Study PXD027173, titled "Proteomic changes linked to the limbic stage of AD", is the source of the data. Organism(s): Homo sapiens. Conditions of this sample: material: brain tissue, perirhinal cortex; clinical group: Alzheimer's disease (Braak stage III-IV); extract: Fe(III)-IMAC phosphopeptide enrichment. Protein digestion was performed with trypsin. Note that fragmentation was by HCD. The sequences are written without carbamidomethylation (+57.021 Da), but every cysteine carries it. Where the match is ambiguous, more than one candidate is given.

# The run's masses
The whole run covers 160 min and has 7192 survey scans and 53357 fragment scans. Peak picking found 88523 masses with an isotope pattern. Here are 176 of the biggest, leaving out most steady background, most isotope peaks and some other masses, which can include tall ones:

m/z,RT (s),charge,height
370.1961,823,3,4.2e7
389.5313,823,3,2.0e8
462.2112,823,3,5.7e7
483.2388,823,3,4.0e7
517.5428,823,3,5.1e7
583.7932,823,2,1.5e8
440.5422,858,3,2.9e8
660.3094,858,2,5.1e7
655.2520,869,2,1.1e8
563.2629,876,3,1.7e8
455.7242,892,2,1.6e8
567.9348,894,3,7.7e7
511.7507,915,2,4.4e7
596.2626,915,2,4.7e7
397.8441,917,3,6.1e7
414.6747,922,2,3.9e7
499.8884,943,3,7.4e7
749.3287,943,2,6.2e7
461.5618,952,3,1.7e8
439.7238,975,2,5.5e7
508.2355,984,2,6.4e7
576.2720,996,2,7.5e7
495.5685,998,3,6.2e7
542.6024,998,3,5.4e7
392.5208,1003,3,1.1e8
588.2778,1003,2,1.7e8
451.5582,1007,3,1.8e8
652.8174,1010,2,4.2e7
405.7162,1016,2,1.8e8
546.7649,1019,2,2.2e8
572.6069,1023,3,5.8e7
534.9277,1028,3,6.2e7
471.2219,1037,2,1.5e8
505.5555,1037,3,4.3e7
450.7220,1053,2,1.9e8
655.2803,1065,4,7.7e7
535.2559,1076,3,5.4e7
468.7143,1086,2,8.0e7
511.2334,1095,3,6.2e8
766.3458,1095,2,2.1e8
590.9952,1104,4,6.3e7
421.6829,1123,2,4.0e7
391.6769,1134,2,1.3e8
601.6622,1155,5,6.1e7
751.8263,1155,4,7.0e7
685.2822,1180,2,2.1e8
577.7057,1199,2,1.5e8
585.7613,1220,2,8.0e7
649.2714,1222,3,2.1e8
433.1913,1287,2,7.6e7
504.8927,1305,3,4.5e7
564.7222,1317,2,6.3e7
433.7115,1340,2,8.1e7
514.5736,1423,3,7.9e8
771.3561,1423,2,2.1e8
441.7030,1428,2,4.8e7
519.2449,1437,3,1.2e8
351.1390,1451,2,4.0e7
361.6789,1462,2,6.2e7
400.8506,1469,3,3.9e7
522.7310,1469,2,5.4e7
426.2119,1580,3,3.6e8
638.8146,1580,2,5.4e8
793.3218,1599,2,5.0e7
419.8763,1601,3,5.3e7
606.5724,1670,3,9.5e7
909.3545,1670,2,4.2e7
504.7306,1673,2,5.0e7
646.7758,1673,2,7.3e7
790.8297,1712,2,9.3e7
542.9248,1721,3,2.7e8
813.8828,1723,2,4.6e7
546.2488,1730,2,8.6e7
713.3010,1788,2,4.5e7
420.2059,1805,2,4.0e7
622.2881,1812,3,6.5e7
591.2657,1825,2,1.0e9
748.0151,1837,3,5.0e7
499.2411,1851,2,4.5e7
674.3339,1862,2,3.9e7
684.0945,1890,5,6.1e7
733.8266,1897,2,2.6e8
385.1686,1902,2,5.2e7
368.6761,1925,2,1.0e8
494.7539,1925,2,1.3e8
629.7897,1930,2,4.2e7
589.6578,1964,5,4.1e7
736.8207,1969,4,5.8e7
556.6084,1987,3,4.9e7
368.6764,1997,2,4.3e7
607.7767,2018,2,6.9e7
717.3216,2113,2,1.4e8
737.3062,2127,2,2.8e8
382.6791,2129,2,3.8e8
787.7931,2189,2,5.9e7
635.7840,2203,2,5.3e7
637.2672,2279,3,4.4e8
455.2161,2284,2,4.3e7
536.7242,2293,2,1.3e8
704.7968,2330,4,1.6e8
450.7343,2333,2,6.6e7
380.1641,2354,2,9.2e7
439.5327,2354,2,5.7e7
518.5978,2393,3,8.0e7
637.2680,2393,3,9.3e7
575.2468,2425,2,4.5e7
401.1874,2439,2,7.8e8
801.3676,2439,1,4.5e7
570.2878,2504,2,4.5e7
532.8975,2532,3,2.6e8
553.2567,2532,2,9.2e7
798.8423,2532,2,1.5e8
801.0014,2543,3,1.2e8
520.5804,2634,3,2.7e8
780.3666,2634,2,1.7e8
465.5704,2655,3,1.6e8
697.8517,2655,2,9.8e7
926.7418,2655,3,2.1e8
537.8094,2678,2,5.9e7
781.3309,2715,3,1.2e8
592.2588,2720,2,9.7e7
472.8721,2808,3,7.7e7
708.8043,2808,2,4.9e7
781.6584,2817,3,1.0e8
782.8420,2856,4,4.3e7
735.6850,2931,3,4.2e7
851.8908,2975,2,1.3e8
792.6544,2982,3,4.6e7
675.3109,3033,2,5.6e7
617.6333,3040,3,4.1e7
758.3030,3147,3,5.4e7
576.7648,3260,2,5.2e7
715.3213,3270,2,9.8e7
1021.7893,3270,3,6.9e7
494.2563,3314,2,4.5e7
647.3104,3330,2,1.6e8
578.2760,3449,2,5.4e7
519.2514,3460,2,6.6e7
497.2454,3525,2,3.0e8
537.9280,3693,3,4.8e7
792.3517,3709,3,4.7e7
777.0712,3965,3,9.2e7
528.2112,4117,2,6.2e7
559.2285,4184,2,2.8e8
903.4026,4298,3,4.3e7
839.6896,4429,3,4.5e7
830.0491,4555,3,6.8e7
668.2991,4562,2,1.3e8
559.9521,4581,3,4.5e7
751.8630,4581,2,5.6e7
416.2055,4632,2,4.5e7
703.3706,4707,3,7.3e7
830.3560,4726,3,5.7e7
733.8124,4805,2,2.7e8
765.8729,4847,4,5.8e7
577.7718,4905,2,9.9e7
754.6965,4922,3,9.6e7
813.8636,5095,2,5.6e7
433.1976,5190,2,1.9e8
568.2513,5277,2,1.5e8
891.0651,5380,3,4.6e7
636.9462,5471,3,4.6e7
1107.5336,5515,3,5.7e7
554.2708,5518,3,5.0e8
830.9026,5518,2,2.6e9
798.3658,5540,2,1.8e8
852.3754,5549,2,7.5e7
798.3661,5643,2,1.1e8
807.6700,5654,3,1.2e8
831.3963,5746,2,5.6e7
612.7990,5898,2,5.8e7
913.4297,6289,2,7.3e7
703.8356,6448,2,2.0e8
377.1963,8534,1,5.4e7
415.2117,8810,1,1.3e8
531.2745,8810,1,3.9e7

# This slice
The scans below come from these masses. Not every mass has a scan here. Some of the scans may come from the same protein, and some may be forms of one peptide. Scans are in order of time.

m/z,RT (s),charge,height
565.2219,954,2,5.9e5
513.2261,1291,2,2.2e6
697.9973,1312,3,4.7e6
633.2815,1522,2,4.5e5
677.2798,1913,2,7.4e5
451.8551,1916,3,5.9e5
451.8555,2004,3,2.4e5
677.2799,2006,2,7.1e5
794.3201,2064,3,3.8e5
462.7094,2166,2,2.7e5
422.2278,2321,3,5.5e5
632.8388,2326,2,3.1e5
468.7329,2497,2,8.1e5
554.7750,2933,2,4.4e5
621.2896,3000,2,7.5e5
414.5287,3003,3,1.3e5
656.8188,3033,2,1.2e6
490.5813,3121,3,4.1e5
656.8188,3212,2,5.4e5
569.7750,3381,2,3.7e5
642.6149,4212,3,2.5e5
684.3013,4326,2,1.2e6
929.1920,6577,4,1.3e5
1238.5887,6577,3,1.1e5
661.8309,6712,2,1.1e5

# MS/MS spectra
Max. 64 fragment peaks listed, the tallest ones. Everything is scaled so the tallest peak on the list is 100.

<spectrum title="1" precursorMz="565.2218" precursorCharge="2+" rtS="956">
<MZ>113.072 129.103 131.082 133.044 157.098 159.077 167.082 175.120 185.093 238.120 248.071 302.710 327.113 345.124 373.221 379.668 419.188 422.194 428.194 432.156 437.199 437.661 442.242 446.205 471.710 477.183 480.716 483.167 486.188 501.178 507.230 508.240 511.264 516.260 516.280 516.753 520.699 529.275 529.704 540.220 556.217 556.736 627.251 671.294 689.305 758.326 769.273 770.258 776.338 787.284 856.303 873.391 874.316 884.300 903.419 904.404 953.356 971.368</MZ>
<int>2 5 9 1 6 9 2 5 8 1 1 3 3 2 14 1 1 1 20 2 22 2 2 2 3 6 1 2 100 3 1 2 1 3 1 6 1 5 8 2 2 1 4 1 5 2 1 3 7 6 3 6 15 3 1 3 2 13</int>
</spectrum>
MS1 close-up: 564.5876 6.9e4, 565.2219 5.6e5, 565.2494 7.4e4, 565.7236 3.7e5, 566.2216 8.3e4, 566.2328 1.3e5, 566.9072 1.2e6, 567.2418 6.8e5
Best candidate: ASPSCSS(+79.97)PTR - 0.98
Source protein: NOP protein chaperone 1 (NOPCHAP1, Q8N5I9)
Matched peaks:
a2+ 131.082
imm C(cam) 133.044
internal-SP-CO 157.098
b2+ 159.077
internal-SP-H2O 167.082
y1+ 175.120
internal-SP 185.093
b3-H2O+ 238.120
internal-SC 248.071
internal-PSC-H2O 327.113
internal-PSC 345.124
y3+ 373.221
internal-SPSC 432.156
y8-H3PO4++ 437.199
y7++ 437.661
y4-H3PO4+ 442.242
y8-H2O++ 477.183
y9-H3PO4++ 480.716
y8++ 486.188
y9-H2O++ 520.699
y5-H3PO4+ 529.275
y9++ 529.704
y4+ 540.220
prec-H2O++ 556.217
y5+ 627.251
y6-H3PO4+ 689.305
y6-H2O+ 769.273
y6-NH3+ 770.258
y7-H3PO4+ 776.338
y6+ 787.284
y7-H2O+ 856.303
y8-H3PO4+ 873.391
y7+ 874.316
y8-H2O+ 953.356
y8+ 971.368

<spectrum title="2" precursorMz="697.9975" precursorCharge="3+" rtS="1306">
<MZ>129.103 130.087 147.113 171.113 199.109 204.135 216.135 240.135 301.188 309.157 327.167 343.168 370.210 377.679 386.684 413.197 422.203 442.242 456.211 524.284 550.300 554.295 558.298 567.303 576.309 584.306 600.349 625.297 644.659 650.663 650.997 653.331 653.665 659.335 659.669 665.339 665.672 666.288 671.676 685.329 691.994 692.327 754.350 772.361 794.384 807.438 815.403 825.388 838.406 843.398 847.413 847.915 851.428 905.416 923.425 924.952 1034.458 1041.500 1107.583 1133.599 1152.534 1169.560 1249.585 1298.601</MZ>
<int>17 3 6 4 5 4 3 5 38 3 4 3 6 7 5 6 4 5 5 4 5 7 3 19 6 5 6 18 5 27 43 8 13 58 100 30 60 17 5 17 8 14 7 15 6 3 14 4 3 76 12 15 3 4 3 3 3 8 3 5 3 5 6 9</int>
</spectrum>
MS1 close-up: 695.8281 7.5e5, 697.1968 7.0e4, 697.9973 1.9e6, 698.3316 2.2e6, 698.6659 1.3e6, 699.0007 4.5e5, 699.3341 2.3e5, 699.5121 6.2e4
Best candidate: RVGEQDSAPTQEKPTS(+79.97)PGK - 0.95
Source protein: Isoform 12 of Sorbin and SH3 domain-containing protein 1 (SORBS1, Q9BX66-12) (or a close relative)
Matched peaks:
y1-H2O+ 129.103
y1-NH3+ 130.087
y1+ 147.113
internal-PT-CO 171.113
internal-PT 199.109
y2+ 204.135
y3+ 301.188
internal-PTQ-H2O 309.157
internal-PTQ 327.167
b6++ 343.168
y4-H3PO4+ 370.210
b7-H2O++ 377.679
b7++ 386.684
b8-H2O++ 413.197
b8++ 422.203
b4+ 442.242
internal-PTQE 456.211
y11-H3PO4++ 576.309
internal-PTQEK 584.306
y11++ 625.297
prec-H3PO4+++ 665.339
prec-H3PO4+++ isotope 665.672
y6+ 666.288
b6+ 685.329
prec-H2O+++ 691.994
prec-NH3+++ 692.327
b7-H2O+ 754.350
b7+ 772.361
y7+ 794.384
a8+ 815.403
b8-H2O+ 825.388
b8+ 843.398
b16-H3PO4++ 847.413
b16-H3PO4++ isotope 847.915
y8-H2O+ 905.416
y8+ 923.425
y9-NH3+ 1034.458
b10+ 1041.500
y10+ 1152.534
b11+ 1169.560
y11+ 1249.585
b12+ 1298.601

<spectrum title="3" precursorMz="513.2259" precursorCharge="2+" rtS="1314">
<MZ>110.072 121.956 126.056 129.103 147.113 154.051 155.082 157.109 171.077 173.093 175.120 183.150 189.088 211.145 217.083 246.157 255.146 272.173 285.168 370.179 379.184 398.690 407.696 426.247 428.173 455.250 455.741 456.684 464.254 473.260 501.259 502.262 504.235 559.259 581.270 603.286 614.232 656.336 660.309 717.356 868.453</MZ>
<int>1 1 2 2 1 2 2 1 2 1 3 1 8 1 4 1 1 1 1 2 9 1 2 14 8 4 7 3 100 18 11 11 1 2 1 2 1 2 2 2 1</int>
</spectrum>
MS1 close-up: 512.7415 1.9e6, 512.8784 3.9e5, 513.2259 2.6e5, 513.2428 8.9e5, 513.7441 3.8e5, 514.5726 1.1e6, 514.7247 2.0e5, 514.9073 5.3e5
Best candidate: LGPGSS(+79.97)GGSAR - 0.55 or LGPGSSGGS(+79.97)AR - 0.30
Source protein: Transmembrane protein 11, mitochondrial (TMEM11, P17152)
Matched peaks (top candidate):
y1-H2O+ 157.109
y1+ 175.120
y2+ 246.157
y9-H3PO4++ 379.184
y10-H3PO4++ 407.696
y9++ 428.173
y10++ 456.684
y7-H3PO4+ 603.286
y6+ 614.232
y8-H3PO4+ 660.309

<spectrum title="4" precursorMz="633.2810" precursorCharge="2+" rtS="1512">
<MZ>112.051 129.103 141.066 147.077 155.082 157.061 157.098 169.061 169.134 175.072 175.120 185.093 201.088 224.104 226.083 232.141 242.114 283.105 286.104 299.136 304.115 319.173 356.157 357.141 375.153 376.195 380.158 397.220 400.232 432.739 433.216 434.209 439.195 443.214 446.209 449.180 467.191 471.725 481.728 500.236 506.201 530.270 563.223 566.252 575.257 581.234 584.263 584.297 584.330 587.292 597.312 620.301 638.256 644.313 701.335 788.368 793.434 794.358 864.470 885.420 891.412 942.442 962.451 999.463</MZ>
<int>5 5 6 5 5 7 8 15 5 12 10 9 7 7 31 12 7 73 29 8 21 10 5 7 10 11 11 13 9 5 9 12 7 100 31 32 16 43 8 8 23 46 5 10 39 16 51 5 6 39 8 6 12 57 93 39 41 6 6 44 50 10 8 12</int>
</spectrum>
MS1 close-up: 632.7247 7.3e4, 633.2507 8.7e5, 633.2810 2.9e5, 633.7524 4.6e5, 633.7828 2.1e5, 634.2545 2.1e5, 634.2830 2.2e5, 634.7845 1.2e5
Best candidate: SSEAPVQS(+79.97)PQR - 0.99
Source protein: Ankyrin repeat domain-containing protein 27 (ANKRD27, Q96NW4)
Matched peaks:
a2+ 147.077
b2-H2O+ 157.061
b2+ 175.072
y1+ 175.120
b3-H2O+ 286.104
b3+ 304.115
b4-H2O+ 357.141
b4+ 375.153
y7-H3PO4++ 397.220
y3+ 400.232
y8-H3PO4++ 432.739
y7++ 446.209
y8++ 481.728
prec-H3PO4++ 584.297
y5-H3PO4+ 597.312
y7-H3PO4+ 793.434
y6+ 794.358
y8-H3PO4+ 864.470
y7+ 891.412
y8+ 962.451

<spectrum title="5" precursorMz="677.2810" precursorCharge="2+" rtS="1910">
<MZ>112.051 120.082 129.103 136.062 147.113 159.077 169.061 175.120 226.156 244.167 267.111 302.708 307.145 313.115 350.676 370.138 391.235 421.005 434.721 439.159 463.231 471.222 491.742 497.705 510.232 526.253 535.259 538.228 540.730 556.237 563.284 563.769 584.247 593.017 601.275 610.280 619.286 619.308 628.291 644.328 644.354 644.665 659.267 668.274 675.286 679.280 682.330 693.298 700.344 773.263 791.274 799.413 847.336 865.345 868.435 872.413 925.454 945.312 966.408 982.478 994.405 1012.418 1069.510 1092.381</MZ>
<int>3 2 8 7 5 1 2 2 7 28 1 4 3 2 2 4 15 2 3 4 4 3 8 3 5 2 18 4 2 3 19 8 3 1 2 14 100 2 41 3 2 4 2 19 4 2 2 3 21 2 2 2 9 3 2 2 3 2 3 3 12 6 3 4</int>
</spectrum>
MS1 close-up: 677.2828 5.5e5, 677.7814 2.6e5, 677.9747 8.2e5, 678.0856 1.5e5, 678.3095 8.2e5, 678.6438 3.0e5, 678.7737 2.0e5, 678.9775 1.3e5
Best candidate: EGSGGS(+79.97)VHGDFPK - 0.99
Source protein: Isoform 12 of Sorbin and SH3 domain-containing protein 1 (SORBS1, Q9BX66-12)
Matched peaks:
imm F 120.082
y1-H2O+ 129.103
y1+ 147.113
a2+ 159.077
b2-H2O+ 169.061
y2-H2O+ 226.156
y2+ 244.167
b4-H2O+ 313.115
y6++ 350.676
b5-H2O+ 370.138
y3+ 391.235
y8-H3PO4++ 434.721
y9-H3PO4++ 463.231
y10-H3PO4++ 491.742
y11-H3PO4++ 535.259
y10++ 540.730
b7-H3PO4+ 556.237
y5+ 563.284
y12-H3PO4++ 563.769
y11++ 584.247
prec-H3PO4++ 628.291
prec-H2O++ 668.274
y6-H2O+ 682.330
b8-H3PO4+ 693.298
y6+ 700.344
b8-H2O+ 773.263
b8+ 791.274
y7+ 799.413
b10-H3PO4+ 865.345
y8-H3PO4+ 868.435
y9-H3PO4+ 925.454
b10-H2O+ 945.312
y8+ 966.408
y10-H3PO4+ 982.478
b11-H3PO4+ 1012.418
y11-H3PO4+ 1069.510
b11-H2O+ 1092.381

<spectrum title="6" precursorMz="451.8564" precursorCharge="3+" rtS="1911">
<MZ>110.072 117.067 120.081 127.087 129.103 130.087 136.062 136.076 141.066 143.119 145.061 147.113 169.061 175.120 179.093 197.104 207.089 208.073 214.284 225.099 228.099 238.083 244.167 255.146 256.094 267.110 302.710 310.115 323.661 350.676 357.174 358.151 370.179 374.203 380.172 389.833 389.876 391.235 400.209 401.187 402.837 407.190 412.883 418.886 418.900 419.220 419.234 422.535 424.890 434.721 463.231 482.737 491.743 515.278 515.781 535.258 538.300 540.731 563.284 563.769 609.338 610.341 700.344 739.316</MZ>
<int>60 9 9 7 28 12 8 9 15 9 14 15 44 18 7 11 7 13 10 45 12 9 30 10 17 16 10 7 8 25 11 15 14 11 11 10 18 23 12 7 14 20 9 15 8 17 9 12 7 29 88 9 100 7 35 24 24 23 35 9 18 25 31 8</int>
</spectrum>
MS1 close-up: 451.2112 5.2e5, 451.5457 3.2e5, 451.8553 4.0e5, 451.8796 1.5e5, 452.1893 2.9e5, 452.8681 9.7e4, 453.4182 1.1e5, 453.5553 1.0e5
Same neutral mass as scan 5, at another charge and at about the same time. The peaks in common include that scan's y1+, y2+, y3+, y5+, y6+, y6++ and y10++.
Best candidate: EGSGGS(+79.97)VHGDFPK - 0.99
Source protein: Isoform 12 of Sorbin and SH3 domain-containing protein 1 (SORBS1, Q9BX66-12)
Matched peaks:
imm H 110.072
internal-GS-CO 117.067
imm F 120.081
y1-H2O+ 129.103
y1-NH3+ 130.087
internal-GS 145.061
y1+ 147.113
b2-H2O+ 169.061
y2+ 244.167
b3-H2O+ 256.094
internal-HGD 310.115
y6++ 350.676
y11+++ 389.833
y3+ 391.235
y7++ 400.209
y8-H3PO4++ 434.721
y9-H3PO4++ 463.231
y10-H3PO4++ 491.743
y11-H3PO4++ 535.258
y10++ 540.731
y5+ 563.284
y12-H3PO4++ 563.769
y6+ 700.344

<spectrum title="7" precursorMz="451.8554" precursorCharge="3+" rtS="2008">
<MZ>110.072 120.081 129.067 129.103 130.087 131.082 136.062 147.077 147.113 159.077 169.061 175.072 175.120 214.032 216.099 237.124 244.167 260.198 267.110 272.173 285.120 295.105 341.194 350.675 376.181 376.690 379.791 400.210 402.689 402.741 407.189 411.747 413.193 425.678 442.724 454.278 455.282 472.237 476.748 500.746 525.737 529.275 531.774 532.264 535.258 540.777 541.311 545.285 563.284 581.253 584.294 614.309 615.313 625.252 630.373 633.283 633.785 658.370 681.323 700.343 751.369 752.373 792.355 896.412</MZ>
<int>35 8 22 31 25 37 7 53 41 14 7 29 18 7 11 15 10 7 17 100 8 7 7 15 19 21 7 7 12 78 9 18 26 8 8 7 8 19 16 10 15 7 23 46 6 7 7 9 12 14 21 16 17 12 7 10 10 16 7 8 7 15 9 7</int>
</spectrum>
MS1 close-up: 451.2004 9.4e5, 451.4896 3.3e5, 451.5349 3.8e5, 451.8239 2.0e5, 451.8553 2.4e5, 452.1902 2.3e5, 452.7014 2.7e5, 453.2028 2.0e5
Same precursor as scan 6, but 2 min later. A modification may sit on another residue here, which would move the fragments between the two sites. Recurring here: scan 6's y1+, y2+, y5+, y6+, y6++ and y7++.
Best candidate: EGS(+79.97)GGSVHGDFPK - 0.99
Source protein: Isoform 12 of Sorbin and SH3 domain-containing protein 1 (SORBS1, Q9BX66-12)
Matched peaks:
imm H 110.072
imm F 120.081
y1-H2O+ 129.103
y1-NH3+ 130.087
y1+ 147.113
a2+ 159.077
b2-H2O+ 169.061
y2+ 244.167
y6++ 350.675
y7++ 400.210
y9++ 472.237
y10++ 500.746
y11-H3PO4++ 535.258
y5+ 563.284
y6+ 700.343

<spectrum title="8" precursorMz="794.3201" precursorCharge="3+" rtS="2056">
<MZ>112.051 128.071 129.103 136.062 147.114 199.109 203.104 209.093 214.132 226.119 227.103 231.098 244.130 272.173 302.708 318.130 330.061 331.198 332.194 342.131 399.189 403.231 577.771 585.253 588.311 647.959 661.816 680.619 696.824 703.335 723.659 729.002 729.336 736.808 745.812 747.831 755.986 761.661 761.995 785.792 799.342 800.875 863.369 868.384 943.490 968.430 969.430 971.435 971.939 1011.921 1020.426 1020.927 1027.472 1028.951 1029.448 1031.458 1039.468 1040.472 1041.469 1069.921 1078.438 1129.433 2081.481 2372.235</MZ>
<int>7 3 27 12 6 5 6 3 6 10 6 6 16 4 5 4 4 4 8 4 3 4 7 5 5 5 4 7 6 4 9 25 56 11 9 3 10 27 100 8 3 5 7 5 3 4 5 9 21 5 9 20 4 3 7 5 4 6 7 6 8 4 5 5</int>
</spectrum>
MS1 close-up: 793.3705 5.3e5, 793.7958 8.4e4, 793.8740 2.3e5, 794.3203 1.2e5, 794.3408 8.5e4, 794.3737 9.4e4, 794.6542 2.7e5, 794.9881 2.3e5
Best candidate: KDPEDTAS(+79.97)KAES(+79.97)VCDGQAGQK - 0.90 or KDPEDT(+79.97)ASKAES(+79.97)VCDGQAGQK - 0.05
Source protein: Isoform 2 of Breast carcinoma-amplified sequence 1 (BCAS1, O75363-2)
Matched peaks (top candidate):
y1-H2O+ 129.103
y1+ 147.114
b2-H2O+ 226.119
b2-NH3+ 227.103
b2+ 244.130
y3+ 332.194
internal-DPE 342.131
y4+ 403.231
b11-H3PO4++ 577.771
b5+ 585.253
y6+ 588.311
y7+ 703.335
prec-H3PO4+++ 761.661
y15-H3PO4++ 799.342
y8+ 863.369
y19-H3PO4++ 1020.426
y19-H3PO4++ isotope 1020.927
y10-H3PO4+ 1031.458
y10+ 1129.433

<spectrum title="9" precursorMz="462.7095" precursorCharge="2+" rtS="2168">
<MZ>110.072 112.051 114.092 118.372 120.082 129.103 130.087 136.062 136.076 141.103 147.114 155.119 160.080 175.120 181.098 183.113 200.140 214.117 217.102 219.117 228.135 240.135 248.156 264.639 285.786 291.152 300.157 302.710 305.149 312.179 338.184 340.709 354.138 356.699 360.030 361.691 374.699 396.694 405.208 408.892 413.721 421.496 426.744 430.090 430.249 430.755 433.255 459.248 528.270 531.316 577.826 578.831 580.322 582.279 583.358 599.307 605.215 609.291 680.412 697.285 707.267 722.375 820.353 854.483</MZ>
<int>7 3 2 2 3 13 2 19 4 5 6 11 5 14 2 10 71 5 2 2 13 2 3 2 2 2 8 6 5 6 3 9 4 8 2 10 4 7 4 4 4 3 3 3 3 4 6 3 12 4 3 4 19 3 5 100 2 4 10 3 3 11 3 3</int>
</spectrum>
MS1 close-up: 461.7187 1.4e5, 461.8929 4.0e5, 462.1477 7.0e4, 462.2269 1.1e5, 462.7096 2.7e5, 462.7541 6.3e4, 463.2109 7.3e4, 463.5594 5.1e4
Best candidate: NIAS(+79.97)FHR - 0.99
Source protein: Ankyrin repeat domain-containing protein 27 (ANKRD27, Q96NW4)
Matched peaks:
imm H 110.072
imm F 120.082
y1+ 175.120
a2+ 200.140
b2+ 228.135
y4-H3PO4++ 264.639
y5-H3PO4++ 300.157
y2+ 312.179
y6-H3PO4++ 356.699
prec-H3PO4++ 413.721
y3+ 459.248
y4-H3PO4+ 528.270
y5-H3PO4+ 599.307
y5+ 697.285

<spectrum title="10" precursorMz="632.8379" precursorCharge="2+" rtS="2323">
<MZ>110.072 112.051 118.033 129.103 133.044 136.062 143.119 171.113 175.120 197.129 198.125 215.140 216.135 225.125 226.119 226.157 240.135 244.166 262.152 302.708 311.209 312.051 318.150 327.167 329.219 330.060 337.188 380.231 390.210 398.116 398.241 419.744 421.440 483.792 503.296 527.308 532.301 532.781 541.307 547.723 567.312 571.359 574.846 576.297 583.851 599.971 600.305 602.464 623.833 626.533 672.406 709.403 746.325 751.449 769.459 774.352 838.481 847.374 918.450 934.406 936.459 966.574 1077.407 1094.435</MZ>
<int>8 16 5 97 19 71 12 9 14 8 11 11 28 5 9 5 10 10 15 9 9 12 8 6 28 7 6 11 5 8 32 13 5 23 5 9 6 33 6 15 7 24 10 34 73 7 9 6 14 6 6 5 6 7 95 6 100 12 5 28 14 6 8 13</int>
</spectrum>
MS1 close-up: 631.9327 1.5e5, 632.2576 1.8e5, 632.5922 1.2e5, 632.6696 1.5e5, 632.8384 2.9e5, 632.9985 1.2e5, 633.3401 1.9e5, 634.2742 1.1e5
Best candidate: LSKS(+79.97)PTPVLSR - 0.99
Source protein: Isoform 12 of Sorbin and SH3 domain-containing protein 1 (SORBS1, Q9BX66-12)
Matched peaks:
y1+ 175.120
internal-PV 197.129
internal-SK-H2O 198.125
internal-SK 216.135
y2+ 262.152
b3-H2O+ 311.209
b3+ 329.219
b4-H3PO4+ 398.241
y8-H3PO4++ 419.744
y9-H3PO4++ 483.792
y10-H3PO4++ 527.308
y9++ 532.781
y5+ 571.359
y10++ 576.297
prec-H3PO4++ 583.851
prec-H2O++ 623.833
y6+ 672.406
y7-H2O+ 751.449
y7+ 769.459
b7-NH3+ 774.352
y8-H3PO4+ 838.481
y8-H2O+ 918.450
y8+ 936.459
y9-H3PO4+ 966.574

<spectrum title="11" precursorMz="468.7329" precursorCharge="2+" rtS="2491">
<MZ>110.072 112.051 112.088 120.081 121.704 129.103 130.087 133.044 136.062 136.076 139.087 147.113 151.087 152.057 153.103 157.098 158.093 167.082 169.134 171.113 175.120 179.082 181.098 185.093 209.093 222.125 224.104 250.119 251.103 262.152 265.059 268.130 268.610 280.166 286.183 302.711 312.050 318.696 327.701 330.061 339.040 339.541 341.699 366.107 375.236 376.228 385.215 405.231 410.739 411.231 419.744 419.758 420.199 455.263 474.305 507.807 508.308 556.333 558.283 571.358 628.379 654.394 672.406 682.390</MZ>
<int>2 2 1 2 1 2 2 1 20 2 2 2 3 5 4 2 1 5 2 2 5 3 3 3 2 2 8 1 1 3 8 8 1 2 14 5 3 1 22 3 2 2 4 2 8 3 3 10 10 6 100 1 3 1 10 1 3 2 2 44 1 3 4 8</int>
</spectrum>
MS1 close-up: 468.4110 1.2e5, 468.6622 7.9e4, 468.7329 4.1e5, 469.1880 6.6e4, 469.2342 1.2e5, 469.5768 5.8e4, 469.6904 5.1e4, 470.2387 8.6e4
Compared with scan 10, the neutral mass is about 328.21 Da lighter. The peaks in common include that scan's y1+, y2+, y5+ and y6+.
Best candidate: S(+79.97)PTPVLSR - 0.85 or SPT(+79.97)PVLSR - 0.10
Source protein: Isoform 12 of Sorbin and SH3 domain-containing protein 1 (SORBS1, Q9BX66-12)
Matched peaks (top candidate):
imm R-NH3 112.088
y1-NH3+ 158.093
b2-H3PO4+ 167.082
y1+ 175.120
y2+ 262.152
b2+ 265.059
b3-H3PO4+ 268.130
y5++ 286.183
y6-H2O++ 327.701
b3+ 366.107
y3+ 375.236
y7-H2O++ 376.228
prec-H3PO4++ 419.744
y4+ 474.305
y5+ 571.358
y6-H2O+ 654.394
y6+ 672.406

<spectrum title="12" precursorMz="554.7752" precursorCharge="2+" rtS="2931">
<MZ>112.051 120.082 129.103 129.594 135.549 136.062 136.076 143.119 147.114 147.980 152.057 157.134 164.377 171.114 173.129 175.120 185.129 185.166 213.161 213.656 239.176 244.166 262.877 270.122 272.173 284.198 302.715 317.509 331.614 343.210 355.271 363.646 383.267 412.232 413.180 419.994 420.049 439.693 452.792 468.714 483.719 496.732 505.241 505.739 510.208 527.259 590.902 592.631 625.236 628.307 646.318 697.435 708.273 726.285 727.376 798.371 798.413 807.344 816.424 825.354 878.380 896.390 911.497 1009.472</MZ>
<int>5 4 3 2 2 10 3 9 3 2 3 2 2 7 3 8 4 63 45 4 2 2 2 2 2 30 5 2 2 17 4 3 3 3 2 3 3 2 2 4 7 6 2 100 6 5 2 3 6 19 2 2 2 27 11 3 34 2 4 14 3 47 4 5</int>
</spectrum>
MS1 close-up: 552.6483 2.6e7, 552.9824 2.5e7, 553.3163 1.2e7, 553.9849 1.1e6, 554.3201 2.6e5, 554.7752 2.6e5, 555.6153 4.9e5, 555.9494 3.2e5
Best candidate: VLAVTDS(+79.97)PAR - 0.99
Source protein: Solute carrier organic anion transporter family member 2B1 (SLCO2B1, O94956)
Matched peaks:
internal-AV-CO 143.119
internal-LA-CO 157.134
internal-AV 171.114
y1+ 175.120
internal-LA 185.129
a2+ 185.166
b2+ 213.161
b3+ 284.198
y3+ 343.210
a4+ 355.271
y6++ 363.646
b4+ 383.267
y4-H3PO4+ 412.232
y7++ 413.180
y8-H2O++ 439.693
y9-NH3++ 496.732
y9++ 505.241
y4+ 510.208
y5-H3PO4+ 527.259
y5+ 625.236
y6-H3PO4+ 628.307
y6-H2O+ 708.273
y6+ 726.285
y7-H3PO4+ 727.376
y8-H3PO4+ 798.413
y7-H2O+ 807.344
y7+ 825.354
y8-H2O+ 878.380
y8+ 896.390
y9-H3PO4+ 911.497
y9+ 1009.472

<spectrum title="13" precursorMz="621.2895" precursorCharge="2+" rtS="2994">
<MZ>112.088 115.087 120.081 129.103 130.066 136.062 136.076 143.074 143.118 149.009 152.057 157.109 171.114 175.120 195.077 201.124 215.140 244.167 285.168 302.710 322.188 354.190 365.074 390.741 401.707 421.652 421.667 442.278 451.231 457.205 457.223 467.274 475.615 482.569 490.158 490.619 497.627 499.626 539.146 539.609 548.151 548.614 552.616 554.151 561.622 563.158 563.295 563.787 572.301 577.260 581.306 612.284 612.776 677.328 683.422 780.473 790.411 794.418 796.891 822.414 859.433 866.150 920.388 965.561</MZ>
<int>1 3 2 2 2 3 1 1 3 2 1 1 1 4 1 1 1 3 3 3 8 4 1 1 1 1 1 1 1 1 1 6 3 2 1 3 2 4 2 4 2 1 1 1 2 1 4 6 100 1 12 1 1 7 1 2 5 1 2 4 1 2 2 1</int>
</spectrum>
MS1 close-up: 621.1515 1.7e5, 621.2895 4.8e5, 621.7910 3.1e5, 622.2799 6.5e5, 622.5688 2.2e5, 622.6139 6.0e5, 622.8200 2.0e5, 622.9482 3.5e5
Best candidate: RQS(+79.97)IPEEFR - 0.99
Source protein: Glutamate receptor-interacting protein 2 (GRIP2, Q9C0E4)
Matched peaks:
imm R-NH3 112.088
imm F 120.081
y1-H2O+ 157.109
y1+ 175.120
b2+ 285.168
y2+ 322.188
b3-H3PO4+ 354.190
y3+ 451.231
b4-H3PO4+ 467.274
prec-H3PO4++ 572.301
prec-H2O++ 612.284
prec-NH3++ 612.776
y5+ 677.328
y6+ 790.411
b7-H3PO4+ 822.414
y7-H3PO4+ 859.433
b7+ 920.388

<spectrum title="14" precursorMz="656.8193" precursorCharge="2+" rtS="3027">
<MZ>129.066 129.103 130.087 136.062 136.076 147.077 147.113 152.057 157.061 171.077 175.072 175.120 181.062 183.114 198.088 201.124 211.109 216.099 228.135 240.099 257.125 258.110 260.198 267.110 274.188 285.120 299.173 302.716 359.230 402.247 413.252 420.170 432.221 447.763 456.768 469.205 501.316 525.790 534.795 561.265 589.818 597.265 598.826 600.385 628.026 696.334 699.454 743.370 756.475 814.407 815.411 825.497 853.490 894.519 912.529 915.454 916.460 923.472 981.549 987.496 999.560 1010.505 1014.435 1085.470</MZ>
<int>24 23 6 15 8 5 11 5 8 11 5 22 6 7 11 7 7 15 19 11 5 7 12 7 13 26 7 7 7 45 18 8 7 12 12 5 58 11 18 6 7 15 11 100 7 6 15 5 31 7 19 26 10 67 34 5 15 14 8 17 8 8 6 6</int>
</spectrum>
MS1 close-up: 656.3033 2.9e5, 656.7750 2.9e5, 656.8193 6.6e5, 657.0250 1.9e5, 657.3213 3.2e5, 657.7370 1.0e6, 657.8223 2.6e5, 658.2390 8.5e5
Best candidate: GASSSS(+79.97)GVVVQVR - 0.99
Source protein: Protein stum homolog (STUM, Q69YW2)
Matched peaks:
b2+ 129.066
internal-SS-CO 147.077
internal-SS-H2O 157.061
internal-SS 175.072
y1+ 175.120
b3-H2O+ 198.088
b3+ 216.099
internal-VQ 228.135
y2+ 274.188
b4-H2O+ 285.120
y3+ 402.247
y8-H3PO4++ 413.252
y9-H3PO4++ 456.768
y4+ 501.316
y5+ 600.385
y6+ 699.454
y7+ 756.475
y8-H3PO4+ 825.497
y9-H3PO4+ 912.529
y8+ 923.472
y10-H3PO4+ 999.560
y9+ 1010.505

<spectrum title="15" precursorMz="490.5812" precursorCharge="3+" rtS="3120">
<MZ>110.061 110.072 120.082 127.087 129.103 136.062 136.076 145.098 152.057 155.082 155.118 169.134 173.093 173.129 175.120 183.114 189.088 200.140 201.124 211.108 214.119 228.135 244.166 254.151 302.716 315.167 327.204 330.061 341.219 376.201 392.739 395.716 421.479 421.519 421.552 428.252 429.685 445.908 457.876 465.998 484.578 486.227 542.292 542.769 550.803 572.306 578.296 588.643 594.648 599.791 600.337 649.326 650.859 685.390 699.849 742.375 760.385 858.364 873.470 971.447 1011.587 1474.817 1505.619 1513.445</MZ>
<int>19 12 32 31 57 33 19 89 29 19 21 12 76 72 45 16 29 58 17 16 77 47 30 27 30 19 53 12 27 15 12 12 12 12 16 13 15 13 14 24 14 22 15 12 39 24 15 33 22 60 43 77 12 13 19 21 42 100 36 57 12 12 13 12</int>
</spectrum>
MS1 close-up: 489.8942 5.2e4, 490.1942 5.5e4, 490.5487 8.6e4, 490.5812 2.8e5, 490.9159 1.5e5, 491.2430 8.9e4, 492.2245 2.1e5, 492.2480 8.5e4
Best candidate: ATVNLLGEEKKS(+79.97)T - 0.65 or ATVNLLGEEKKST(+79.97) - 0.35
Source protein: Receptor expression-enhancing protein 5 (REEP5, Q00765)
Matched peaks (top candidate):
a2+ 145.098
b2-H2O+ 155.082
b2+ 173.093
internal-TV-CO 173.129
internal-TV-H2O 183.114
y2-H3PO4+ 189.088
internal-NL-CO 200.140
internal-TV 201.124
internal-VN 214.119
internal-NL 228.135
a3+ 244.166
b3-H2O+ 254.151
internal-TVN 315.167
internal-VNL 327.204
internal-NLL 341.219
internal-TVNL 428.252
y7++ 429.685
prec-H2O+++ 484.578
y8++ 486.227
y9++ 542.769
y10-H3PO4++ 550.803
y10++ 599.791
y11-H3PO4++ 600.337
y11++ 649.326
y12-H3PO4++ 650.859
y12++ 699.849
y7-H3PO4+ 760.385
y7+ 858.364
y8-H3PO4+ 873.470
y8+ 971.447

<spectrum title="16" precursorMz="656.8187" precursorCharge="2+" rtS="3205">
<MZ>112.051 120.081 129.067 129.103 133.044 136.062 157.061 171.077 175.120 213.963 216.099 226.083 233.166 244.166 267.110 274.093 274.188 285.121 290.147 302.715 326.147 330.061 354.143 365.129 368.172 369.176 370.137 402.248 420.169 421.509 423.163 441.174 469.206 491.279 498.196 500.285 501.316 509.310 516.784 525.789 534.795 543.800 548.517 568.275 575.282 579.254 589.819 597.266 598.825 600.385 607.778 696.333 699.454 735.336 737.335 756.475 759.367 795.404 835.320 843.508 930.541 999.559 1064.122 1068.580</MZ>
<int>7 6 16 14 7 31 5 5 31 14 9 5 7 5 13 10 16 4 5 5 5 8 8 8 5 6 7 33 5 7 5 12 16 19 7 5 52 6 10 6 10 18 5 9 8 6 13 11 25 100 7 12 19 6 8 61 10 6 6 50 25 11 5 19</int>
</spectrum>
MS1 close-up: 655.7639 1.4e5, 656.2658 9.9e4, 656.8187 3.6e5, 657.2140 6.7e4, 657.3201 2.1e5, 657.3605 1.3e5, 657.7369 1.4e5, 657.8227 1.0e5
The same precursor as scan 14, but 3 min later. A modification may sit on another residue here, which would move the fragments between the two sites. Shared peaks include scan 14's b3+, y1+, y2+, y3+, y4+, y5+, y6+ and y7+.
Best candidate: GASS(+79.97)SSGVVVQVR - 0.98
Source protein: Protein stum homolog (STUM, Q69YW2)
Matched peaks:
b2+ 129.067
y1+ 175.120
b3+ 216.099
y2+ 274.188
b4-H3PO4+ 285.121
y3+ 402.248
y10-H3PO4++ 500.285
y4+ 501.316
y11-H3PO4++ 543.800
y5+ 600.385
y6+ 699.454
y7+ 756.475
y8+ 843.508
y9+ 930.541
y10-H3PO4+ 999.559

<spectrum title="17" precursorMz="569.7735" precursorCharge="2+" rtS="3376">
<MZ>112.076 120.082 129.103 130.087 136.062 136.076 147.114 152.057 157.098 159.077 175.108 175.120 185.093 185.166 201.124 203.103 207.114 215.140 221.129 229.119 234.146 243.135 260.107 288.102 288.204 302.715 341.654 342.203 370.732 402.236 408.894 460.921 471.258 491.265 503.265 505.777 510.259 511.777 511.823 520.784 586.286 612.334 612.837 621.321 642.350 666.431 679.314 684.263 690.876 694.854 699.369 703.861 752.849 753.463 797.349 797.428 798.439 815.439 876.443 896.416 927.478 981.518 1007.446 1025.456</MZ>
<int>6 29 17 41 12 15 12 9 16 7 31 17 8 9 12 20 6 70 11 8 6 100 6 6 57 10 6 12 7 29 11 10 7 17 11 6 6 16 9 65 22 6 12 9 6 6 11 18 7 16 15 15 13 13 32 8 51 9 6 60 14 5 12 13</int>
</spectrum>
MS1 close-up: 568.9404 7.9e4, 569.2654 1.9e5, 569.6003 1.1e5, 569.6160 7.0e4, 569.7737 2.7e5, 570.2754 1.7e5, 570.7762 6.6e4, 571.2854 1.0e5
Best candidate: IEVLDS(+79.97)PASK - 0.99
Source protein: NOP protein chaperone 1 (NOPCHAP1, Q8N5I9)
Matched peaks:
y1-H2O+ 129.103
y1-NH3+ 130.087
y1+ 147.114
internal-AS 159.077
internal-EV-CO 201.124
a2+ 215.140
internal-EV 229.119
y2+ 234.146
b2+ 243.135
b3+ 342.203
y4+ 402.236
y5-H3PO4+ 471.258
prec-H3PO4++ 520.784
y6-H3PO4+ 586.286
y6+ 684.263
y7-H3PO4+ 699.369
y7+ 797.349
y8-H3PO4+ 798.439
y8+ 896.416
y9-H3PO4+ 927.478
y9-H2O+ 1007.446
y9+ 1025.456

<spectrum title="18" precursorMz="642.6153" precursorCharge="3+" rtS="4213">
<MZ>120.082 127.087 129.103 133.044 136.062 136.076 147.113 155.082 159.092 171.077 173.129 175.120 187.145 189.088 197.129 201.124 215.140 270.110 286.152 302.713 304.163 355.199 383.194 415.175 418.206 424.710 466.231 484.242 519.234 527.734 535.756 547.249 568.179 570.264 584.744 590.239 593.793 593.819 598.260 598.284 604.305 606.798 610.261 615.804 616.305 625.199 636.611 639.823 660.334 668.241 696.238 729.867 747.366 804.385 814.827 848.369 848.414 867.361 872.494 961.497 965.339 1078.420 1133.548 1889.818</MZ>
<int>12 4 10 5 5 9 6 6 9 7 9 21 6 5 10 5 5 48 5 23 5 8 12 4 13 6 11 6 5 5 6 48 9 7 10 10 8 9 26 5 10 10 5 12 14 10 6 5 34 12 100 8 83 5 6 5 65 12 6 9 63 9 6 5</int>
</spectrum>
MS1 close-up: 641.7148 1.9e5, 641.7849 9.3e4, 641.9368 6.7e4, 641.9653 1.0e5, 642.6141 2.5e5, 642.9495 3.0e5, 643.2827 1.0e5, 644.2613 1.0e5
Best candidate: RES(+79.97)DGAPGDLTSLENER - 0.99
Source protein: Isoform 12 of Sorbin and SH3 domain-containing protein 1 (SORBS1, Q9BX66-12) (or a close relative)
Matched peaks:
internal-PG-CO 127.087
internal-PG 155.082
internal-TS-H2O 171.077
internal-SL-CO 173.129
y1+ 175.120
internal-LT-CO 187.145
internal-TS 189.088
internal-LT-H2O 197.129
internal-SL 201.124
internal-LT 215.140
internal-PGD 270.110
b2+ 286.152
y2+ 304.163
internal-PGDL 383.194
y3+ 418.206
y7++ 424.710
internal-PGDLT 484.242
y4+ 547.249
b4+ 568.179
b11++ 590.239
b6-H3PO4+ 598.260
y11-H2O++ 606.798
y11++ 615.804
y11++ isotope 616.305
b5+ 625.199
prec-H2O+++ 636.611
y5+ 660.334
a6+ 668.241
b6+ 696.238
y6+ 747.366
y7+ 848.414
b9-H3PO4+ 867.361
y8+ 961.497
b9+ 965.339
b10+ 1078.420
y10+ 1133.548

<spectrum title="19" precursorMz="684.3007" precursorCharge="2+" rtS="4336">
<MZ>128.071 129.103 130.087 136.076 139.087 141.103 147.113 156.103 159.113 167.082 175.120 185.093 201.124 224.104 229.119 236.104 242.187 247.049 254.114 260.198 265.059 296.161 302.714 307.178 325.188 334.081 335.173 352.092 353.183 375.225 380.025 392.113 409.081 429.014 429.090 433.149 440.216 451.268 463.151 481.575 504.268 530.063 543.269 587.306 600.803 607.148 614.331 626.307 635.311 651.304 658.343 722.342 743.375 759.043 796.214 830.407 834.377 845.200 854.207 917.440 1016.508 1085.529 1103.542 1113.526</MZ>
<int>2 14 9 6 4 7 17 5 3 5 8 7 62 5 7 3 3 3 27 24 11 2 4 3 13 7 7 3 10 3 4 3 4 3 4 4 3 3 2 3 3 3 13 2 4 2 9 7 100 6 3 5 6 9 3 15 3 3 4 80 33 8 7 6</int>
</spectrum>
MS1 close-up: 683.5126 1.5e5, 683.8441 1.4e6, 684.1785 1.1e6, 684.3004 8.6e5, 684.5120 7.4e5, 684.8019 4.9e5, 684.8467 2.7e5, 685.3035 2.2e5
Best candidate: S(+79.97)PSVSSEYYIR - 0.99
Source protein: Serine/threonine-protein kinase LMTK3 (LMTK3, Q96Q04)
Matched peaks:
imm Y 136.076
b2-H3PO4+ 167.082
y1+ 175.120
internal-PS 185.093
b2-H2O+ 247.049
b3-H3PO4+ 254.114
b2+ 265.059
b3-H2O+ 334.081
b3+ 352.092
b4-H3PO4+ 353.183
b4-H2O+ 433.149
b5-H3PO4+ 440.216
y3+ 451.268
y9-H2O++ 543.269
y10++ 600.803
y4+ 614.331
prec-H3PO4++ 635.311
y5+ 743.375
y6+ 830.407
y7+ 917.440
y8+ 1016.508
y9-H2O+ 1085.529
y9+ 1103.542

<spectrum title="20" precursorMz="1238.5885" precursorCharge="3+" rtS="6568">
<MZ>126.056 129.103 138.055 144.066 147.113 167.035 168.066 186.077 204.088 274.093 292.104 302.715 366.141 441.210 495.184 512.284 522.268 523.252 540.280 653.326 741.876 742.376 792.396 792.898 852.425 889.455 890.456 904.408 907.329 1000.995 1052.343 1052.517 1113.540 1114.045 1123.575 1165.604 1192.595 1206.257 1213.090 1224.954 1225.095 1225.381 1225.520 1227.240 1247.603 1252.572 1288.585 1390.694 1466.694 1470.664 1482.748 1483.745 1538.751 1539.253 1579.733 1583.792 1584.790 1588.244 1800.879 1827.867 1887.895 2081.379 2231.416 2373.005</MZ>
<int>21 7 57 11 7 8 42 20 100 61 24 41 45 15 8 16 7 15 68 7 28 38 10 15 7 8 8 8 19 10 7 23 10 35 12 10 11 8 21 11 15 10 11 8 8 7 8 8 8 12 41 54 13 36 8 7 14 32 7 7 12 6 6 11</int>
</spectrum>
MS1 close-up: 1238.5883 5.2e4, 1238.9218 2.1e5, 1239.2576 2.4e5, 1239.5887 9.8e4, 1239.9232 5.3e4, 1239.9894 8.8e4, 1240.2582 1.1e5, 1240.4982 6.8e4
Best candidate: APSANVPQSSAIS(+79.97)PTPEISSETPGYIYSSNFHAVK - 0.45 or APSANVPQSSAISPT(+79.97)PEISSETPGYIYSSNFHAVK - 0.40
Source protein: Isoform 12 of Sorbin and SH3 domain-containing protein 1 (SORBS1, Q9BX66-12) (or a close relative), if the peptide is right
Matched peaks (top candidate):
y1-H2O+ 129.103
y1+ 147.113
b5+ 441.210
a6+ 512.284
b6-H2O+ 522.268
b6-NH3+ 523.252
b6+ 540.280
y13++ 741.876
y13++ isotope 742.376
y14++ 792.396
y14++ isotope 792.898
b9+ 852.425
y8+ 889.455
y8+ isotope 890.456
y9+ 1052.517
y20++ 1113.540
b12+ 1123.575
y10+ 1165.604
b13-H3PO4+ 1192.595
b15-H3PO4+ 1390.694
b15-H2O+ 1470.664
y13+ 1482.748
y13+ isotope 1483.745
y29-H3PO4++ 1538.751
y29-H3PO4++ isotope 1539.253
y14+ 1583.792
b18+ 1827.867

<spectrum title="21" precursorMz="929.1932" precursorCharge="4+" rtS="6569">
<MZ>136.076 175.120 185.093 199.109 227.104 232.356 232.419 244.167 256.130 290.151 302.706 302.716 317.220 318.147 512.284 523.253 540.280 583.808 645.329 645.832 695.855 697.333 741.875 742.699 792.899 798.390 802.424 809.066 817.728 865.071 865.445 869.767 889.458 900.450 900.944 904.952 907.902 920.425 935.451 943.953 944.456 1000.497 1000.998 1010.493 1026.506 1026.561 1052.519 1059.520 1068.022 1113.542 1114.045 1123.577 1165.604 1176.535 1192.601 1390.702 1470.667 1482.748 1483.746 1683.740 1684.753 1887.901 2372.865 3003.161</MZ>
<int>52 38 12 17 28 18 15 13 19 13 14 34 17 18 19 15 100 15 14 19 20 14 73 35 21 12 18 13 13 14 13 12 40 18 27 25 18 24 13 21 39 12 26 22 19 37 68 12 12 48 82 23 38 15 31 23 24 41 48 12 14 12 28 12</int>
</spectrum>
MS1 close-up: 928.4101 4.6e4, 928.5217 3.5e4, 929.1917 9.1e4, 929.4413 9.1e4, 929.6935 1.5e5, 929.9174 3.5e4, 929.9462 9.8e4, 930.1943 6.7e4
Best candidate: APSANVPQSSAIS(+79.97)PTPEISSETPGYIYSSNFHAVK - 0.85
Source protein: Isoform 12 of Sorbin and SH3 domain-containing protein 1 (SORBS1, Q9BX66-12) (or a close relative)
Matched peaks:
imm Y 136.076
internal-PS 185.093
internal-PT 199.109
internal-PE 227.104
b3+ 256.130
y3+ 317.220
internal-PGY 318.147
a6+ 512.284
b6-NH3+ 523.253
b6+ 540.280
y13++ 741.875
y20+++ 742.699
y7+ 802.424
y8+ 889.458
y17++ 943.953
y17++ isotope 944.456
y18++ 1000.497
y18++ isotope 1000.998
b11+ 1010.493
y9+ 1052.519
y20++ 1113.542
y20++ isotope 1114.045
b12+ 1123.577
y10+ 1165.604
b13-H3PO4+ 1192.601
b15-H3PO4+ 1390.702
b15-H2O+ 1470.667
y13+ 1482.748
y13+ isotope 1483.746

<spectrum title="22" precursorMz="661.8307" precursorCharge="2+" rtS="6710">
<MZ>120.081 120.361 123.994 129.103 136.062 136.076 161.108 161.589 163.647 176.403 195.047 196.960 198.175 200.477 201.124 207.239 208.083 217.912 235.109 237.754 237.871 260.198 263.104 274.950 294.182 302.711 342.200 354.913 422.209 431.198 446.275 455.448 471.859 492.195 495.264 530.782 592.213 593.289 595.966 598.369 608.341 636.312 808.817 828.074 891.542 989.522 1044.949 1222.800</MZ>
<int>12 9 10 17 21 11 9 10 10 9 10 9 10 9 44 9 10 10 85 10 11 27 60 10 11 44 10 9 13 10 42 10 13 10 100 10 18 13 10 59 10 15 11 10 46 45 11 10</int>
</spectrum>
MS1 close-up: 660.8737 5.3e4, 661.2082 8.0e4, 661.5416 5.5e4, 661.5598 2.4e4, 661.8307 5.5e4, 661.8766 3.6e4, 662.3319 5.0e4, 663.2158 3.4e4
Best candidate: DFAPLT(+79.97)PNIVR - 0.65
Source protein: Protein VAC14 homolog (VAC14, Q08AM6), if the peptide is right
Matched peaks:
imm F 120.081
a2+ 235.109
b2+ 263.104
b4+ 431.198
y8-H3PO4++ 446.275
y8++ 495.264
y9++ 530.782
y5+ 598.369
y8-H3PO4+ 891.542
y8+ 989.522

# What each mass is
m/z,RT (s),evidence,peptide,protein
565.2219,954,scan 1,ASPSCSS(+79.97)PTR,NOPCHAP1
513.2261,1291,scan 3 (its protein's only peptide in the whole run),LGPGSS(+79.97)GGSAR (site uncertain),TMEM11 (rests on one peptide)
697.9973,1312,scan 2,RVGEQDSAPTQEKPTS(+79.97)PGK,SORBS1 (or a close relative)
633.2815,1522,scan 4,SSEAPVQS(+79.97)PQR,ANKRD27
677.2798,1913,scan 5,EGSGGS(+79.97)VHGDFPK,SORBS1
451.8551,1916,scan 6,EGSGGS(+79.97)VHGDFPK,SORBS1
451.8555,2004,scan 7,EGS(+79.97)GGSVHGDFPK,SORBS1
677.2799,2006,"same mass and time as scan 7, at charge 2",EGS(+79.97)GGSVHGDFPK,SORBS1
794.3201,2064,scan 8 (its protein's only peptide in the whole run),KDPEDTAS(+79.97)KAES(+79.97)VCDGQAGQK (site uncertain),BCAS1 (rests on one peptide)
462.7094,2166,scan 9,NIAS(+79.97)FHR,ANKRD27
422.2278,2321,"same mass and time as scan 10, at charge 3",LSKS(+79.97)PTPVLSR,SORBS1
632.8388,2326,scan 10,LSKS(+79.97)PTPVLSR,SORBS1
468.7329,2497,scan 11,S(+79.97)PTPVLSR (site uncertain),SORBS1
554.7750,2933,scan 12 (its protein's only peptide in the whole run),VLAVTDS(+79.97)PAR,SLCO2B1 (rests on one peptide)
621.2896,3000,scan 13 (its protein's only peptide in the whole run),RQS(+79.97)IPEEFR,GRIP2 (rests on one peptide)
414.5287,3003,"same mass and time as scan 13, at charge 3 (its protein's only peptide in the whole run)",RQS(+79.97)IPEEFR,GRIP2 (rests on one peptide)
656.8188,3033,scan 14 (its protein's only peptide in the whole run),GASSSS(+79.97)GVVVQVR,STUM (rests on one peptide)
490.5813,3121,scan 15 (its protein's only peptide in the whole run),ATVNLLGEEKKS(+79.97)T (site uncertain),REEP5 (rests on one peptide)
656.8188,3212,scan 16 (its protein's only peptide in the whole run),GASS(+79.97)SSGVVVQVR,STUM (rests on one peptide)
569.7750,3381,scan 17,IEVLDS(+79.97)PASK,NOPCHAP1
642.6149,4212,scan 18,RES(+79.97)DGAPGDLTSLENER,SORBS1 (or a close relative)
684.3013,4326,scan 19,S(+79.97)PSVSSEYYIR,LMTK3
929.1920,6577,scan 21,APSANVPQSSAIS(+79.97)PTPEISSETPGYIYSSNFHAVK,SORBS1 (or a close relative)
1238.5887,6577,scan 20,APSANVPQSSAIS(+79.97)PTPEISSETPGYIYSSNFHAVK (only a guess),"SORBS1 (or a close relative), if the peptide is right"
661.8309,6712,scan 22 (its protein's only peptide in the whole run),DFAPLT(+79.97)PNIVR (uncertain),"VAC14, if the peptide is right (rests on one peptide)"

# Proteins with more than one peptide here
- Scans 1 and 17: 2 peptides of NOP protein chaperone 1 (NOPCHAP1, Q8N5I9). These scans cover residues 9-18 and 173-182 of its 185 residues.
- Scans 2, 5, 6, 7, 10, 11, 18 and 21: 6 peptides of Isoform 12 of Sorbin and SH3 domain-containing protein 1 (SORBS1, Q9BX66-12). These scans cover residues 170-188, 395-446, 707-717 and 792-804 of its 1294 residues. 3 of the peptides could also come from a close relative. Scan 20 may belong here too.
- Scans 4 and 9: 2 peptides of Ankyrin repeat domain-containing protein 27 (ANKRD27, Q96NW4). These scans cover residues 155-161 and 627-637 of its 1050 residues.